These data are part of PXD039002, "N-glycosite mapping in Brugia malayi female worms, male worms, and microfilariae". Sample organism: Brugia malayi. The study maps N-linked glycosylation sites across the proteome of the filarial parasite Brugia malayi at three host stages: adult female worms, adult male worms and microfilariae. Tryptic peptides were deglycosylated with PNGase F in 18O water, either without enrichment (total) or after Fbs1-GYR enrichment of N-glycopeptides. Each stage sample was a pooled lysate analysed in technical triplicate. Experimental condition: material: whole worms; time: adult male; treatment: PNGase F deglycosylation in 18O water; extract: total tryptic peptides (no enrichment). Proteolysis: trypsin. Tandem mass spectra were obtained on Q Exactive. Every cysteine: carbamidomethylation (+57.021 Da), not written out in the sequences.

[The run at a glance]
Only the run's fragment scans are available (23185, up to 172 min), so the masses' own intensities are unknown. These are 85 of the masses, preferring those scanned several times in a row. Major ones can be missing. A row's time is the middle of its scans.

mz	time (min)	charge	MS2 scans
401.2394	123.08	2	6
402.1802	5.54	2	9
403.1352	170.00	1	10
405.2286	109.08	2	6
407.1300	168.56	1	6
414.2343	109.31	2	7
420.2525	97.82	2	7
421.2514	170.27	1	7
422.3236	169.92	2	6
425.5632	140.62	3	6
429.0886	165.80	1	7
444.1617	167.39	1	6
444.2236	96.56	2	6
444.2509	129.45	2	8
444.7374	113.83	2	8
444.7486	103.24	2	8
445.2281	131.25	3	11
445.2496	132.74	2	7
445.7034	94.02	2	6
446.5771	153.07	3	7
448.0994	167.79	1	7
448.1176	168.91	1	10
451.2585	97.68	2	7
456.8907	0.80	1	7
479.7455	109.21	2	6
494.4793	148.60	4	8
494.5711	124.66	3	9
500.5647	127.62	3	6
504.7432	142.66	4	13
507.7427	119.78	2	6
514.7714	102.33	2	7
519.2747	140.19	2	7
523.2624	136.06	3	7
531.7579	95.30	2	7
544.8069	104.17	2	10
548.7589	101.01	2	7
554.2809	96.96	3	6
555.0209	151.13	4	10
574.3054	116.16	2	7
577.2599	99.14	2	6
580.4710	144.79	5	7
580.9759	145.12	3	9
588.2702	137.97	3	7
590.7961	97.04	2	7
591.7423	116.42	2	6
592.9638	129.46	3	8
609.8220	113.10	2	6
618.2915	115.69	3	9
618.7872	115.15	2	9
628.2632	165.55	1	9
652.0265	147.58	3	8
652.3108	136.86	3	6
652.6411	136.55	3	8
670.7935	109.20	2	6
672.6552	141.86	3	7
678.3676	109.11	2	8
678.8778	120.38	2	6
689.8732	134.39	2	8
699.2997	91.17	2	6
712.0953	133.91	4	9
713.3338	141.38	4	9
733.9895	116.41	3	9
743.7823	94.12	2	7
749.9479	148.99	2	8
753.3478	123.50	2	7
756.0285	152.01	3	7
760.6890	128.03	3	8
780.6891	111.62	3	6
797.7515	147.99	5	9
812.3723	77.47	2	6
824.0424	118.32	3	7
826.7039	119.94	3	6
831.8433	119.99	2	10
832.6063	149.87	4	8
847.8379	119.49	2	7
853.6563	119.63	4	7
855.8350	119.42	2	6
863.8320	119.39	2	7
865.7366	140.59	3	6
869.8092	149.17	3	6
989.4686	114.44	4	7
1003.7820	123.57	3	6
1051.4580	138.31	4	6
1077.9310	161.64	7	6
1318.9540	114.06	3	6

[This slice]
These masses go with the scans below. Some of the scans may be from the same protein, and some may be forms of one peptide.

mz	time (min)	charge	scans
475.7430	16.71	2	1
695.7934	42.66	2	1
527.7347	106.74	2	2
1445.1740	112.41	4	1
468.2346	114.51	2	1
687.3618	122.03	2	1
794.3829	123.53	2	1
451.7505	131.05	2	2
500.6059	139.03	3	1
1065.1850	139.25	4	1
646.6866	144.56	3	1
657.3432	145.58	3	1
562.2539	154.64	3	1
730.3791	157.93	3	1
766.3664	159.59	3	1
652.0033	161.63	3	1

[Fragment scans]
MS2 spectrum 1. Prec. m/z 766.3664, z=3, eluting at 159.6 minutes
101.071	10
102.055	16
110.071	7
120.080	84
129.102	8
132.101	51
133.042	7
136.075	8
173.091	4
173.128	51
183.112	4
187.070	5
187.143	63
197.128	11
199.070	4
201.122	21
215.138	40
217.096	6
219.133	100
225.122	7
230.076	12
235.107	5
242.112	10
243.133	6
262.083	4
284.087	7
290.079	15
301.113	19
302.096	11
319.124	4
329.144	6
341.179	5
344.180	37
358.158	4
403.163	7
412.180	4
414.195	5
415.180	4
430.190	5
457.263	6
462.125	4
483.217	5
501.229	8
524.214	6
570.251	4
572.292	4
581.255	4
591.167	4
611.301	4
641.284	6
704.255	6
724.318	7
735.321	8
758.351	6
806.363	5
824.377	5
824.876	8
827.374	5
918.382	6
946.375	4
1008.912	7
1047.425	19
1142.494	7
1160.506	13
Top candidate: TLEIDGECEIFSATVNDAISI [99%]
Source protein: Galectin (Bma-lec-5, A0A1I9G281)
Marked peaks: 102.055: immonium E, 120.080: immonium F, 132.101: y1, 133.042: immonium C(cam), 173.091: internal AT, 187.070: internal GE, 187.143: a2, 197.128: b2-H2O, 201.122: y2-H2O, 215.138: b2, 217.096: internal FS-H2O, 219.133: y2, 225.122: internal LE-H2O, 230.076: internal ND, 235.107: internal FS, 243.133: internal LE, 262.083: internal EC-CO, 284.087: internal DGE-H2O, 290.079: internal EC, 301.113: internal NDA, 302.096: internal DGE, 329.144: internal VND, 344.180: b3, 358.158: internal EID, 403.163: internal CEI, 414.195: internal NDAI, 415.180: internal EIDG, 430.190: internal TVND, 457.263: b4, 462.125: internal DGEC, 572.292: b5, 611.301: b6-H2O, 758.351: b7, 918.382: b8, 1047.425: b9, 1142.494: b10-H2O, 1160.506: b10

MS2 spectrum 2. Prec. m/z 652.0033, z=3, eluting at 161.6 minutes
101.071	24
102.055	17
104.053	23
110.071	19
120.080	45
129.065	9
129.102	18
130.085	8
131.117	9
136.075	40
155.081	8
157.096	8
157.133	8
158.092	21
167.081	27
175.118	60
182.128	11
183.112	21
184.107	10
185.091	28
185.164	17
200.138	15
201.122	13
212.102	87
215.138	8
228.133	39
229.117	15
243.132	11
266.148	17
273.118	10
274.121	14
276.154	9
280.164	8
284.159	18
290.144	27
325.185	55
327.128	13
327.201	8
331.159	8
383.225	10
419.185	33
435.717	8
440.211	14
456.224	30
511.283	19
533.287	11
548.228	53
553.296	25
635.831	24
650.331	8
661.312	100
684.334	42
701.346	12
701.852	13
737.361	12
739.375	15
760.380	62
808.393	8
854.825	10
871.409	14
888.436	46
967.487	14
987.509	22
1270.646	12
Top candidate: LDPNLMPSVVQVIEEDR [99%]
Source protein: BMA-SEC-24.1, isoform b (bma-sec-24.1, A0A0J9Y382)
Marked peaks: 101.071: immonium Q, 102.055: immonium E, 104.053: immonium M, 157.096: internal PS-CO, 158.092: y1-NH3, 167.081: internal PS-H2O, 175.118: y1, 184.107: internal PN-CO, 185.091: internal PS, 200.138: internal NL-CO, 201.122: a2, 212.102: internal PN, 215.138: internal IE-CO, 228.133: internal NL, 229.117: b2, 243.132: internal IE, 266.148: internal PSV-H2O, 273.118: y2-NH3, 284.159: internal PSV, 290.144: y2, 325.185: internal PNL, 327.128: internal DPN, 327.201: internal VVQ, 331.159: y5 2+, 383.225: internal PSVV, 419.185: y3, 435.717: y7-H2O 2+, 440.211: b4, 456.224: internal PNLM, 511.283: internal PSVVQ, 548.228: y4, 553.296: b5, 635.831: y11 2+, 661.312: y5, 684.334: b6, 701.346: y12 2+, 701.852: y12 2+ isotope, 760.380: y6, 871.409: y7-NH3, 888.436: y7, 967.487: b9, 987.509: y8, 1270.646: y11

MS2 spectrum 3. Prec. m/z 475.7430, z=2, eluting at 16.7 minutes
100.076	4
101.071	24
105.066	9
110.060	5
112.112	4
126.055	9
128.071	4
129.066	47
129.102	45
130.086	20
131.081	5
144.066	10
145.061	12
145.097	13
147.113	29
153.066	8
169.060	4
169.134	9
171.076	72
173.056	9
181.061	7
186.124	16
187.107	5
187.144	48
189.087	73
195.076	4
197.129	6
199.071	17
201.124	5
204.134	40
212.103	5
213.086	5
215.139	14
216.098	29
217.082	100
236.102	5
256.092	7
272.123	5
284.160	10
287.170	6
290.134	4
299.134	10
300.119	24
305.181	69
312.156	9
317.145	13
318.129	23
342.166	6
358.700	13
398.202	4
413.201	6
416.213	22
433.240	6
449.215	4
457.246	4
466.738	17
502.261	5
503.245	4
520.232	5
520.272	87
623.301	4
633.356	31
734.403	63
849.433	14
Top candidate: TDTISQTGK [99%]
Source protein: Major sperm protein (Bm1204, A0A4E9FRS2)
Marked peaks: 101.071: immonium Q, 129.102: y1-H2O, 130.086: y1-NH3, 147.113: y1, 186.124: y2-H2O, 187.107: y2-NH3, 187.144: internal TI-CO, 189.087: a2, 197.129: internal TI-H2O, 199.071: b2-H2O, 201.124: internal IS, 204.134: y2, 215.139: internal TI, 216.098: internal SQ, 217.082: b2, 287.170: y3-H2O, 290.134: a3, 299.134: internal SQT-H2O, 300.119: b3-H2O, 305.181: y3, 317.145: internal SQT, 318.129: b3, 358.700: y7-H2O 2+, 413.201: b4-H2O, 416.213: y4-NH3, 433.240: y4, 466.738: p-H2O 2+, 502.261: y5-H2O, 503.245: y5-NH3, 520.272: y5, 633.356: y6, 734.403: y7, 849.433: y8

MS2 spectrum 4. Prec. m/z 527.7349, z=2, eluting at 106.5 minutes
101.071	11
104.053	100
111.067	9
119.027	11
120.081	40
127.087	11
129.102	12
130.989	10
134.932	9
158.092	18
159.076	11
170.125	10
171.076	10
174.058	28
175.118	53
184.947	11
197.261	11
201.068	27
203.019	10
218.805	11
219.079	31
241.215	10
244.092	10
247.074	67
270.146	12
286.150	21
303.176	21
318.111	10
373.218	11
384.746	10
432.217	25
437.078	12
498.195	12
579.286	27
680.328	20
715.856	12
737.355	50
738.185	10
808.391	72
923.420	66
Top candidate: MDAGTFEQR [99%]
Source protein: Galectin (Bma-lec-5, A0A1I9G281)
Marked peaks: 101.071: immonium Q, 104.053: immonium M, 120.081: immonium F, 158.092: y1-NH3, 159.076: internal GT, 175.118: y1, 219.079: a2, 244.092: internal DAG, 247.074: b2, 286.150: y2-NH3, 303.176: y2, 318.111: b3, 432.217: y3, 579.286: y4, 680.328: y5, 737.355: y6, 808.391: y7, 923.420: y8

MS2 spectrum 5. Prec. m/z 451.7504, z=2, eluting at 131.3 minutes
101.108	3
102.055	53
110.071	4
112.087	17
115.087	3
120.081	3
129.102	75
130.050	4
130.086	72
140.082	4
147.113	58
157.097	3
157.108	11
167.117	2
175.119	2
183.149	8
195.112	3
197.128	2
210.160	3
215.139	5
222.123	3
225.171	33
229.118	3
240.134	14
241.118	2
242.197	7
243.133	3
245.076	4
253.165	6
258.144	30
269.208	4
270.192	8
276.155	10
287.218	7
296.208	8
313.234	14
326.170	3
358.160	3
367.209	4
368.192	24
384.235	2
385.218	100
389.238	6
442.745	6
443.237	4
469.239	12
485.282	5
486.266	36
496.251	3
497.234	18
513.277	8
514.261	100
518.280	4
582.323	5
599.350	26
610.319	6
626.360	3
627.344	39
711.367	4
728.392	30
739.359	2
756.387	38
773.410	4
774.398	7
Top candidate: RIDELEK [98%]
Source protein: Heat shock factor binding protein 1, putative (Bm1_07370, A8NQ42)
Marked peaks: 101.108: immonium K, 102.055: immonium E, 112.087: immonium R-NH3, 129.102: y1-H2O, 130.086: y1-NH3, 147.113: y1, 215.139: internal EL-CO, 229.118: internal ID, 242.197: a2, 243.133: internal EL, 245.076: internal DE, 253.165: b2-NH3, 258.144: y2-H2O, 270.192: b2, 276.155: y2, 358.160: internal IDE, 367.209: b3-H2O, 368.192: b3-NH3, 385.218: b3, 389.238: y3, 442.745: p-H2O 2+, 443.237: p-NH3 2+, 486.266: a4, 496.251: b4-H2O, 497.234: b4-NH3, 514.261: b4, 518.280: y4, 599.350: a5, 610.319: b5-NH3, 627.344: b5, 728.392: a6, 739.359: b6-NH3, 756.387: b6

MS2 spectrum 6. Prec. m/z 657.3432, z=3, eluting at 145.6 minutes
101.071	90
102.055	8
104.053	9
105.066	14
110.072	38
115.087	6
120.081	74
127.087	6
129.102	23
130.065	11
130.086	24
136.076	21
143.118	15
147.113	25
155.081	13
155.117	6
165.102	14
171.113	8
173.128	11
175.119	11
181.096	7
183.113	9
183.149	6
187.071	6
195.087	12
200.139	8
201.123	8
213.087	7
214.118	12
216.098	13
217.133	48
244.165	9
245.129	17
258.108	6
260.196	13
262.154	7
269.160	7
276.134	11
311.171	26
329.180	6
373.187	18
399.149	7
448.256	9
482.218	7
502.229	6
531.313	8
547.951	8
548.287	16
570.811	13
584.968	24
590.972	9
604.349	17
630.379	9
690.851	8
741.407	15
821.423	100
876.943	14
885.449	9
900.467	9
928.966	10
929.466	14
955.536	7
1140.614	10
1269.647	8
Top candidate: ISQPFQEGQTIHGVGMIK [99%]
Source protein: a variant or close relative of Galectin (Bma-lec-5, A0A1I9G281)
Marked peaks: 101.071: immonium Q, 102.055: immonium E, 104.053: immonium M, 110.072: immonium H, 120.081: immonium F, 129.102: y1-H2O, 130.086: y1-NH3, 147.113: y1, 173.128: a2, 183.113: b2-H2O, 187.071: internal EG, 195.087: internal HG, 201.123: b2, 214.118: internal GVG, 216.098: internal SQ, 217.133: internal PF-CO, 245.129: internal PF, 258.108: internal QE, 260.196: y2, 276.134: internal FQ, 311.171: b3-H2O, 329.180: b3, 373.187: internal QPF, 448.256: y4, 502.229: internal PFQE, 547.951: y15 3+, 548.287: y15 3+ isotope, 570.811: y11 2+, 604.349: y6, 690.851: y13-NH3 2+, 741.407: y7, 821.423: y15 2+, 876.943: y16-NH3 2+, 885.449: y16 2+, 928.966: y17 2+, 929.466: y17 2+ isotope, 955.536: y9, 1140.614: y11, 1269.647: y12

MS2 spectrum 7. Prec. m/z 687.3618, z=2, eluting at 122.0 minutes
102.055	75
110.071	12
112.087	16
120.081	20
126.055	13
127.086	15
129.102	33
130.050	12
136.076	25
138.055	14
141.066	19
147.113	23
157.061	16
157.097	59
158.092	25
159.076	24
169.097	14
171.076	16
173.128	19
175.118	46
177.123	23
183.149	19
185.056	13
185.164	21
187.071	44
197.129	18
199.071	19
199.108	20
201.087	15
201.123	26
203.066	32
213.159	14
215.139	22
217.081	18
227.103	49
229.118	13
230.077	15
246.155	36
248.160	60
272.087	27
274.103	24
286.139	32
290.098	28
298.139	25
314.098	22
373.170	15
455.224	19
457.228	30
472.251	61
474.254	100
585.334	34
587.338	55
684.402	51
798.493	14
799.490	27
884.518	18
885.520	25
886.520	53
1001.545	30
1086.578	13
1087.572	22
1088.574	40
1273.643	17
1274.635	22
Top candidate: VGESDSIVLPEAR with an M+2 precursor [99%]
Source protein: Heat shock factor binding protein 1, putative (Bm1_07370, A8NQ42)
Marked peaks: 102.055: immonium E, 112.087: immonium R-NH3, 129.102: a2, 157.097: b2, 158.092: y1-NH3, 175.118: y1, 246.155: y2, 272.087: internal SDS-H2O, 274.103: internal GES, 286.139: b3, 290.098: internal SDS, 298.139: internal PEA, 373.170: b4, 455.224: y4-NH3, 472.251: y4, 585.334: y5, 684.402: y6, 884.518: y8, 885.520: y8 isotope, 886.520: y8 2nd isotope, 1086.578: y10, 1087.572: y10 isotope, 1088.574: y10 2nd isotope

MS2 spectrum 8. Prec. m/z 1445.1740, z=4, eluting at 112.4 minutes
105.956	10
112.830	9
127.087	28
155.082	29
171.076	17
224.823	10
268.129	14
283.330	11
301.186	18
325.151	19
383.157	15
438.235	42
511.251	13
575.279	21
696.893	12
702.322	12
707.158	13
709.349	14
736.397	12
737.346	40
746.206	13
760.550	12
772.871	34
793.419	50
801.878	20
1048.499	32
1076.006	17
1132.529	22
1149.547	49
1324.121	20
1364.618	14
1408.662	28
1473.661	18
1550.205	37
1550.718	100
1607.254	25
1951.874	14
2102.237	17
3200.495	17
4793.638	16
Top candidate: none found

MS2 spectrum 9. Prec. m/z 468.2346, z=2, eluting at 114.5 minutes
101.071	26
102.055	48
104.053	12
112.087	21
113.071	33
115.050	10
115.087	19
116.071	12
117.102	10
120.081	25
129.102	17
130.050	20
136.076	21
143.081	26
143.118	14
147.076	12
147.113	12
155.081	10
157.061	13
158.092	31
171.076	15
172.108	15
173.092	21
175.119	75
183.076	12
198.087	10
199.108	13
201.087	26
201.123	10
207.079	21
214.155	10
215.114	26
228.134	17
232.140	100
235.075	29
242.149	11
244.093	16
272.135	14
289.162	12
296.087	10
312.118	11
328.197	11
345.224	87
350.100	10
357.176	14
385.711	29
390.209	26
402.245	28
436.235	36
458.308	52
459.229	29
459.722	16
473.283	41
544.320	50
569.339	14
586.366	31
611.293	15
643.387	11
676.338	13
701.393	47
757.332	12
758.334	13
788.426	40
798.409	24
Top candidate: M(ox)SDQIIGR [99%]
Source protein: Heat shock factor binding protein 1, putative (Bm1_07370, A8NQ42)
Marked peaks: 101.071: immonium Q, 104.053: immonium M, 112.087: immonium R-NH3, 158.092: y1-NH3, 171.076: b2-CH4SO, 175.119: y1, 207.079: a2, 214.155: internal QI-CO, 215.114: y2-NH3, 232.140: y2, 235.075: b2, 242.149: internal QI, 244.093: internal DQ, 328.197: y3-NH3, 345.224: y3, 350.100: b3, 357.176: internal DQI, 385.711: y7-H2O 2+, 436.235: p-CH4SO 2+, 458.308: y4, 459.229: p-H2O 2+, 459.722: p-NH3 2+, 569.339: y5-NH3, 586.366: y5, 701.393: y6, 788.426: y7

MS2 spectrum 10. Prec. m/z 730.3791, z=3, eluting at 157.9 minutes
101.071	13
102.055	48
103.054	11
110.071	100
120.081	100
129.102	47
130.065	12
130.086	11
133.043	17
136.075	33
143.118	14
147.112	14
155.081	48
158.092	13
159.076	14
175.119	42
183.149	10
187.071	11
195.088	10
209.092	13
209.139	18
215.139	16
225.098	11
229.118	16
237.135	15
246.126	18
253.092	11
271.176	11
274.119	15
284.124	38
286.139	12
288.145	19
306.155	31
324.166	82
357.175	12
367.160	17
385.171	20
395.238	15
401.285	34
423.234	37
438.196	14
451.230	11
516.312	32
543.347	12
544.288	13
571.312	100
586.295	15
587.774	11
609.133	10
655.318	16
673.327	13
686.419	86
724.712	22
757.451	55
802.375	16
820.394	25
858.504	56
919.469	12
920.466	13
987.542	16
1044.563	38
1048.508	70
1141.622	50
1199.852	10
Top candidate: VSHVYSFVEPGETAGIDIIR [99%]
Source protein: Major sperm protein (Bm1204, A0A4E9FRS2)
Marked peaks: 102.055: immonium E, 110.071: immonium H, 120.081: immonium F, 136.075: immonium Y, 155.081: internal PG, 158.092: y1-NH3, 159.076: internal GE-CO, 175.119: y1, 187.071: internal GE, 209.139: internal HV-CO, 225.098: internal SH, 229.118: internal VE, 237.135: internal HV, 271.176: y2-NH3, 284.124: internal EPG, 286.139: internal GID, 306.155: b3-H2O, 324.166: b3, 357.175: internal AGID, 385.171: internal PGET, 395.238: a4, 401.285: y3, 423.234: b4, 451.230: b8-H2O 2+, 516.312: y4, 571.312: y11 2+, 586.295: b5, 655.318: b6-H2O, 673.327: b6, 686.419: y6, 757.451: y7, 820.394: b7, 858.504: y8, 919.469: b8, 920.466: b8 isotope, 987.542: y9, 1044.563: y10, 1048.508: b9, 1141.622: y11

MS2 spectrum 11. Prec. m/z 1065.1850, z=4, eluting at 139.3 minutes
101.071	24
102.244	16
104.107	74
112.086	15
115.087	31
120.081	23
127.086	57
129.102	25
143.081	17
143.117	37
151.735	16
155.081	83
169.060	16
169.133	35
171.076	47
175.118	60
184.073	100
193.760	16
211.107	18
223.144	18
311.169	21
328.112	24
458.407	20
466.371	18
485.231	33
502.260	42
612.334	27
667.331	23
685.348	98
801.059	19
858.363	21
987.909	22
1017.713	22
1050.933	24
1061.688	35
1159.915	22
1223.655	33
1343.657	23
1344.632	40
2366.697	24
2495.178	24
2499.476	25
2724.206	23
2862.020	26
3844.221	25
Top candidate: no reliable match

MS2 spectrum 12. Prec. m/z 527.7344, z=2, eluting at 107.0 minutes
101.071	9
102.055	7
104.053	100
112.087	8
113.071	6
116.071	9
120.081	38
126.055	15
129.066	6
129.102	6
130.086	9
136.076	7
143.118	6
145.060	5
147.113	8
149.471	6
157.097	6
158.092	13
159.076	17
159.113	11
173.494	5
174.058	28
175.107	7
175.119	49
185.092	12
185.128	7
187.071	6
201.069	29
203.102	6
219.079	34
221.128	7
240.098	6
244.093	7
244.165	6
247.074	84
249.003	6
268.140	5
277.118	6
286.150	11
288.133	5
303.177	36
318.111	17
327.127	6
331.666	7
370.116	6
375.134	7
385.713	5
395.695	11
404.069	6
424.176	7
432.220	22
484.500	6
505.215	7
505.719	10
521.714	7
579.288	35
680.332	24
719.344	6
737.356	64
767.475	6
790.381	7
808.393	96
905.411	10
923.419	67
The same precursor as scan 4. Shared peaks include scan 4's y1, y2, y3, y4, y5, y6, y7 and y8.
Top candidate: MDAGTFEQR [99%]
Source protein: Galectin (Bma-lec-5, A0A1I9G281)
Marked peaks: 101.071: immonium Q, 102.055: immonium E, 104.053: immonium M, 112.087: immonium R-NH3, 120.081: immonium F, 129.066: internal AG, 158.092: y1-NH3, 159.076: internal GT, 175.119: y1, 187.071: internal DA, 219.079: a2, 244.093: internal DAG, 247.074: b2, 277.118: internal FE, 286.150: y2-NH3, 303.177: y2, 318.111: b3, 331.666: y5-H2O 2+, 375.134: b4, 395.695: y7-H2O 2+, 432.220: y3, 579.288: y4, 680.332: y5, 719.344: y6-H2O, 737.356: y6, 790.381: y7-H2O, 808.393: y7, 905.411: y8-H2O, 923.419: y8

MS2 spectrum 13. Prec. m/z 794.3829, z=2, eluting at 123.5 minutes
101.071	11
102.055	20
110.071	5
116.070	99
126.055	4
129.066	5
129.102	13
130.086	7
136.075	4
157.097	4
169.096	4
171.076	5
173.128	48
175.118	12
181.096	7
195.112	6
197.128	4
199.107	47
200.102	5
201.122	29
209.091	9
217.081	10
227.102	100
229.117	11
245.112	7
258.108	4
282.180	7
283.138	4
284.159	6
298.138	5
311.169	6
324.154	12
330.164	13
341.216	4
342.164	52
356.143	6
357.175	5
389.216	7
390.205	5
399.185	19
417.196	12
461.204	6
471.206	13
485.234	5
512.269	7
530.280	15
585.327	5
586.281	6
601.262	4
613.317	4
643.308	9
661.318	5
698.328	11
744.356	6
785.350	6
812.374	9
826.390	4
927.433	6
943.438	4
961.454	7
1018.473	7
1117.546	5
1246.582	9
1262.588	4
Top candidate: SITDLMTQAGVEPEP [99%]
Source protein: Heat shock factor binding protein 1, putative (Bm1_07370, A8NQ42)
Marked peaks: 101.071: immonium Q, 102.055: immonium E, 116.070: y1, 129.066: internal AG, 129.102: internal GV-CO, 157.097: internal GV, 173.128: a2, 200.102: internal QA, 201.122: b2, 217.081: internal TD, 227.102: y2-H2O, 229.117: internal DL, 245.112: y2, 284.159: b3-H2O, 324.154: y3-H2O, 330.164: internal ITD, 342.164: y3, 356.143: internal EPE, 357.175: internal AGVE, 399.185: b4-H2O, 417.196: b4, 461.204: internal TDLM, 471.206: y4, 512.269: b5-H2O, 530.280: b5, 643.308: b6-H2O, 661.318: b6, 698.328: y7, 744.356: b7-H2O, 826.390: y8, 927.433: y9, 961.454: b9, 1018.473: b10, 1117.546: b11, 1246.582: b12

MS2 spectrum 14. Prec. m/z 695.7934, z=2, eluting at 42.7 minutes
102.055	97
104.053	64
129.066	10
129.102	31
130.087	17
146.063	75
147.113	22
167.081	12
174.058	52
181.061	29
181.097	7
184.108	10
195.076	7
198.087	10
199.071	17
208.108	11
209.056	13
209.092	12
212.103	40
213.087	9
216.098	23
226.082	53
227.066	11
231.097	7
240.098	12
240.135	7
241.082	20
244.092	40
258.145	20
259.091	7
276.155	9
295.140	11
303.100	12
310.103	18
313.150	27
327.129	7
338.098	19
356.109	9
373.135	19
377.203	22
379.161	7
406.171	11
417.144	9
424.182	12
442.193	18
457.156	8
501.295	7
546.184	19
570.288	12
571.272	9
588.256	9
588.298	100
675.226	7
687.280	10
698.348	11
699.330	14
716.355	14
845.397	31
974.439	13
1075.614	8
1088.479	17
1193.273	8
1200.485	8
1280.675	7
Top candidate: (ac)-MENEEQPNTEK [99%]
Source protein: Heat shock factor binding protein 1, putative (Bm1_07370, A8NQ42)
Marked peaks: 102.055: immonium E, 104.053: immonium M, 129.102: y1-H2O, 130.087: y1-NH3, 146.063: a1, 147.113: y1, 174.058: b1, 184.108: internal PN-CO, 198.087: internal NT-H2O, 212.103: internal PN, 213.087: internal TE-H2O, 216.098: internal NT, 226.082: internal EN-H2O, 231.097: internal TE, 241.082: internal EE-H2O, 244.092: internal EN, 258.145: y2-H2O, 259.091: internal EE, 276.155: y2, 295.140: internal PNT-H2O, 303.100: b2, 313.150: internal PNT, 373.135: internal ENE, 377.203: y3, 417.144: b3, 442.193: internal PNTE, 546.184: b4, 570.288: y5-H2O, 571.272: y5-NH3, 588.298: y5, 675.226: b5, 687.280: p-NH3 2+, 698.348: y6-H2O, 699.330: y6-NH3, 716.355: y6, 845.397: y7, 974.439: y8, 1088.479: y9

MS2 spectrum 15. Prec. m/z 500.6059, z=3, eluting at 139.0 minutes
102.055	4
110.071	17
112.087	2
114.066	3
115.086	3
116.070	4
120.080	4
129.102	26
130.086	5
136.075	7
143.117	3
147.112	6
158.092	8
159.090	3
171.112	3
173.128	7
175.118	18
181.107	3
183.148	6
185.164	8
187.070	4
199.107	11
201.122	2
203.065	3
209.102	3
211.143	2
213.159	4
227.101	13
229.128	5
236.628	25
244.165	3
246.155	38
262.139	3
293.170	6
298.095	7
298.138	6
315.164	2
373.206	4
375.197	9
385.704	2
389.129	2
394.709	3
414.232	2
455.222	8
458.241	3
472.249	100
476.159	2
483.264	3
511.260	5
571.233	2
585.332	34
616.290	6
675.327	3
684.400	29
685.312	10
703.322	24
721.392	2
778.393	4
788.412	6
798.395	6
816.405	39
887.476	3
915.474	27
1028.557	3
Top candidate: KVGESDSIVLPEAR [99%]
Source protein: Heat shock factor binding protein 1, putative (Bm1_07370, A8NQ42)
Marked peaks: 102.055: immonium E, 112.087: immonium R-NH3, 158.092: y1-NH3, 173.128: internal SI-CO, 175.118: y1, 185.164: internal IV-CO, 187.070: internal GE, 199.107: b4-NH3 2+, 201.122: internal SI, 203.065: internal SD, 211.143: b2-NH3, 213.159: internal IV, 227.101: internal PE, 229.128: y2-NH3, 236.628: y4 2+, 246.155: y2, 293.170: y5 2+, 298.138: internal PEA, 375.197: y3, 389.129: internal GESD, 414.232: b4, 455.222: y4-NH3, 458.241: b9 2+, 472.249: y4, 585.332: y5, 616.290: b6, 675.327: a7, 684.400: y6, 685.312: b7-H2O, 703.322: b7, 788.412: a8, 798.395: b8-H2O, 816.405: b8, 887.476: a9, 915.474: b9, 1028.557: b10
Probable co-eluting peptide: RPQEPIYLEPEK/3 at m/z 500.27, with 147.112: y1, 373.206: y3, 511.260: b4, 721.392: b6, 778.393: y6

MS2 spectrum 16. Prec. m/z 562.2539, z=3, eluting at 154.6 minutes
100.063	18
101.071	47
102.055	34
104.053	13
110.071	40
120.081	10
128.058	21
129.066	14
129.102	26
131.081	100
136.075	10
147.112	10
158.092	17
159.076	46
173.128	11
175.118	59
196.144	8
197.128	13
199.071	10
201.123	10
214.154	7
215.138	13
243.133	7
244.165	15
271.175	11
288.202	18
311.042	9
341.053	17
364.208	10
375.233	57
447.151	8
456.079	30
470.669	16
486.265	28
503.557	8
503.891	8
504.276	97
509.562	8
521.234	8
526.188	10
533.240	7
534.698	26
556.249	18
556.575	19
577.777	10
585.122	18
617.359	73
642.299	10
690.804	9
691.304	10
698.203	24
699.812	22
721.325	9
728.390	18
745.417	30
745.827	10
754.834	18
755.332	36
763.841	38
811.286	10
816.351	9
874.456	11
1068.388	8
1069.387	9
Top candidate: not identified

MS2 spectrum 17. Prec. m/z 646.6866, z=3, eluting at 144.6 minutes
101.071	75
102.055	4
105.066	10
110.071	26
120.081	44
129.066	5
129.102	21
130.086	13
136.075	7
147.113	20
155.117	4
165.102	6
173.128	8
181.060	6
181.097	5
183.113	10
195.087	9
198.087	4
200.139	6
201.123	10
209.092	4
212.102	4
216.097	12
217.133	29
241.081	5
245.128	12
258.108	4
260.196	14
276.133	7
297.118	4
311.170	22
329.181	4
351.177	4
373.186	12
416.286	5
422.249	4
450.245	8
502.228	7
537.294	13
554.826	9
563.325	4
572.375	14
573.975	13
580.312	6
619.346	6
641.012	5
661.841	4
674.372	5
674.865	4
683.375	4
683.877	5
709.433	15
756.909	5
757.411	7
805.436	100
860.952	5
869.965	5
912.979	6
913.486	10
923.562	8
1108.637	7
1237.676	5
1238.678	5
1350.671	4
Top candidate: ISQPFQEGQTIHGVGVIK [99%]
Source protein: Galectin (Bma-lec-5, A0A1I9G281)
Marked peaks: 101.071: immonium Q, 102.055: immonium E, 110.071: immonium H, 120.081: immonium F, 129.102: y1-H2O, 130.086: y1-NH3, 147.113: y1, 173.128: a2, 183.113: b2-H2O, 195.087: internal HG, 198.087: internal SQ-H2O, 201.123: b2, 216.097: internal SQ, 217.133: internal PF-CO, 245.128: internal PF, 258.108: internal QE, 260.196: y2, 276.133: internal FQ, 311.170: b3-H2O, 329.181: b3, 351.177: internal HGVG, 373.186: internal QPF, 416.286: y4, 502.228: internal PFQE, 537.294: y15 3+, 554.826: y11 2+, 572.375: y6, 619.346: y12 2+, 641.012: p-NH3 3+, 674.372: y13-H2O 2+, 674.865: y13-NH3 2+, 683.375: y13 2+, 683.877: y13 2+ isotope, 709.433: y7, 756.909: y14 2+, 757.411: y14 2+ isotope, 805.436: y15 2+, 860.952: y16-NH3 2+, 912.979: y17 2+, 913.486: y17 2+ isotope, 923.562: y9, 1108.637: y11, 1237.676: y12, 1238.678: y12 isotope

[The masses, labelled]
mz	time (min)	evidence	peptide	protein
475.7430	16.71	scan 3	TDTISQTGK	Major sperm protein (A0A4E9FRS2)
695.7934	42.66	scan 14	(ac)-MENEEQPNTEK	Heat shock factor binding protein 1, putative (A8NQ42)
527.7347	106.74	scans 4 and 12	MDAGTFEQR	Bma-lec-5
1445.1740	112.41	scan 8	unlabelled	-
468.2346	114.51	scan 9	M(ox)SDQIIGR	Heat shock factor binding protein 1, putative (A8NQ42)
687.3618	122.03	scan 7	VGESDSIVLPEAR with an M+2 precursor	Heat shock factor binding protein 1, putative (A8NQ42)
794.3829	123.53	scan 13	SITDLMTQAGVEPEP	Heat shock factor binding protein 1, putative (A8NQ42)
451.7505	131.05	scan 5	RIDELEK	Heat shock factor binding protein 1, putative (A8NQ42)
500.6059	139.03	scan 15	KVGESDSIVLPEAR	Heat shock factor binding protein 1, putative (A8NQ42)
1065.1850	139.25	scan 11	unlabelled	-
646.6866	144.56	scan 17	ISQPFQEGQTIHGVGVIK	Bma-lec-5
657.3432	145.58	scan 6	ISQPFQEGQTIHGVGMIK	a variant or close relative of Bma-lec-5
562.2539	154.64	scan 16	unlabelled	-
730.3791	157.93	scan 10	VSHVYSFVEPGETAGIDIIR	Major sperm protein (A0A4E9FRS2)
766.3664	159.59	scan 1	TLEIDGECEIFSATVNDAISI	Bma-lec-5
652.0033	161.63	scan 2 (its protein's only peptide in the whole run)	LDPNLMPSVVQVIEEDR	bma-sec-24.1 (rests on one peptide)

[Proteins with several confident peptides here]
- Scans 1, 4, 6, 12 and 17: 4 peptides of Galectin (Bma-lec-5, A0A1I9G281) or of its close relatives.
- Scans 3 and 10: 2 peptides of Major sperm protein (Bm1204, A0A4E9FRS2). These scans cover residues 49-57 and 190-209 of its 257 residues.
- Scans 5, 7, 9, 13, 14 and 15: 6 peptides of Heat shock factor binding protein 1, putative (Bm1_07370, A8NQ42). These scans cover residues 1-11, 19-32, 59-66 and 73-94 of its 94 residues.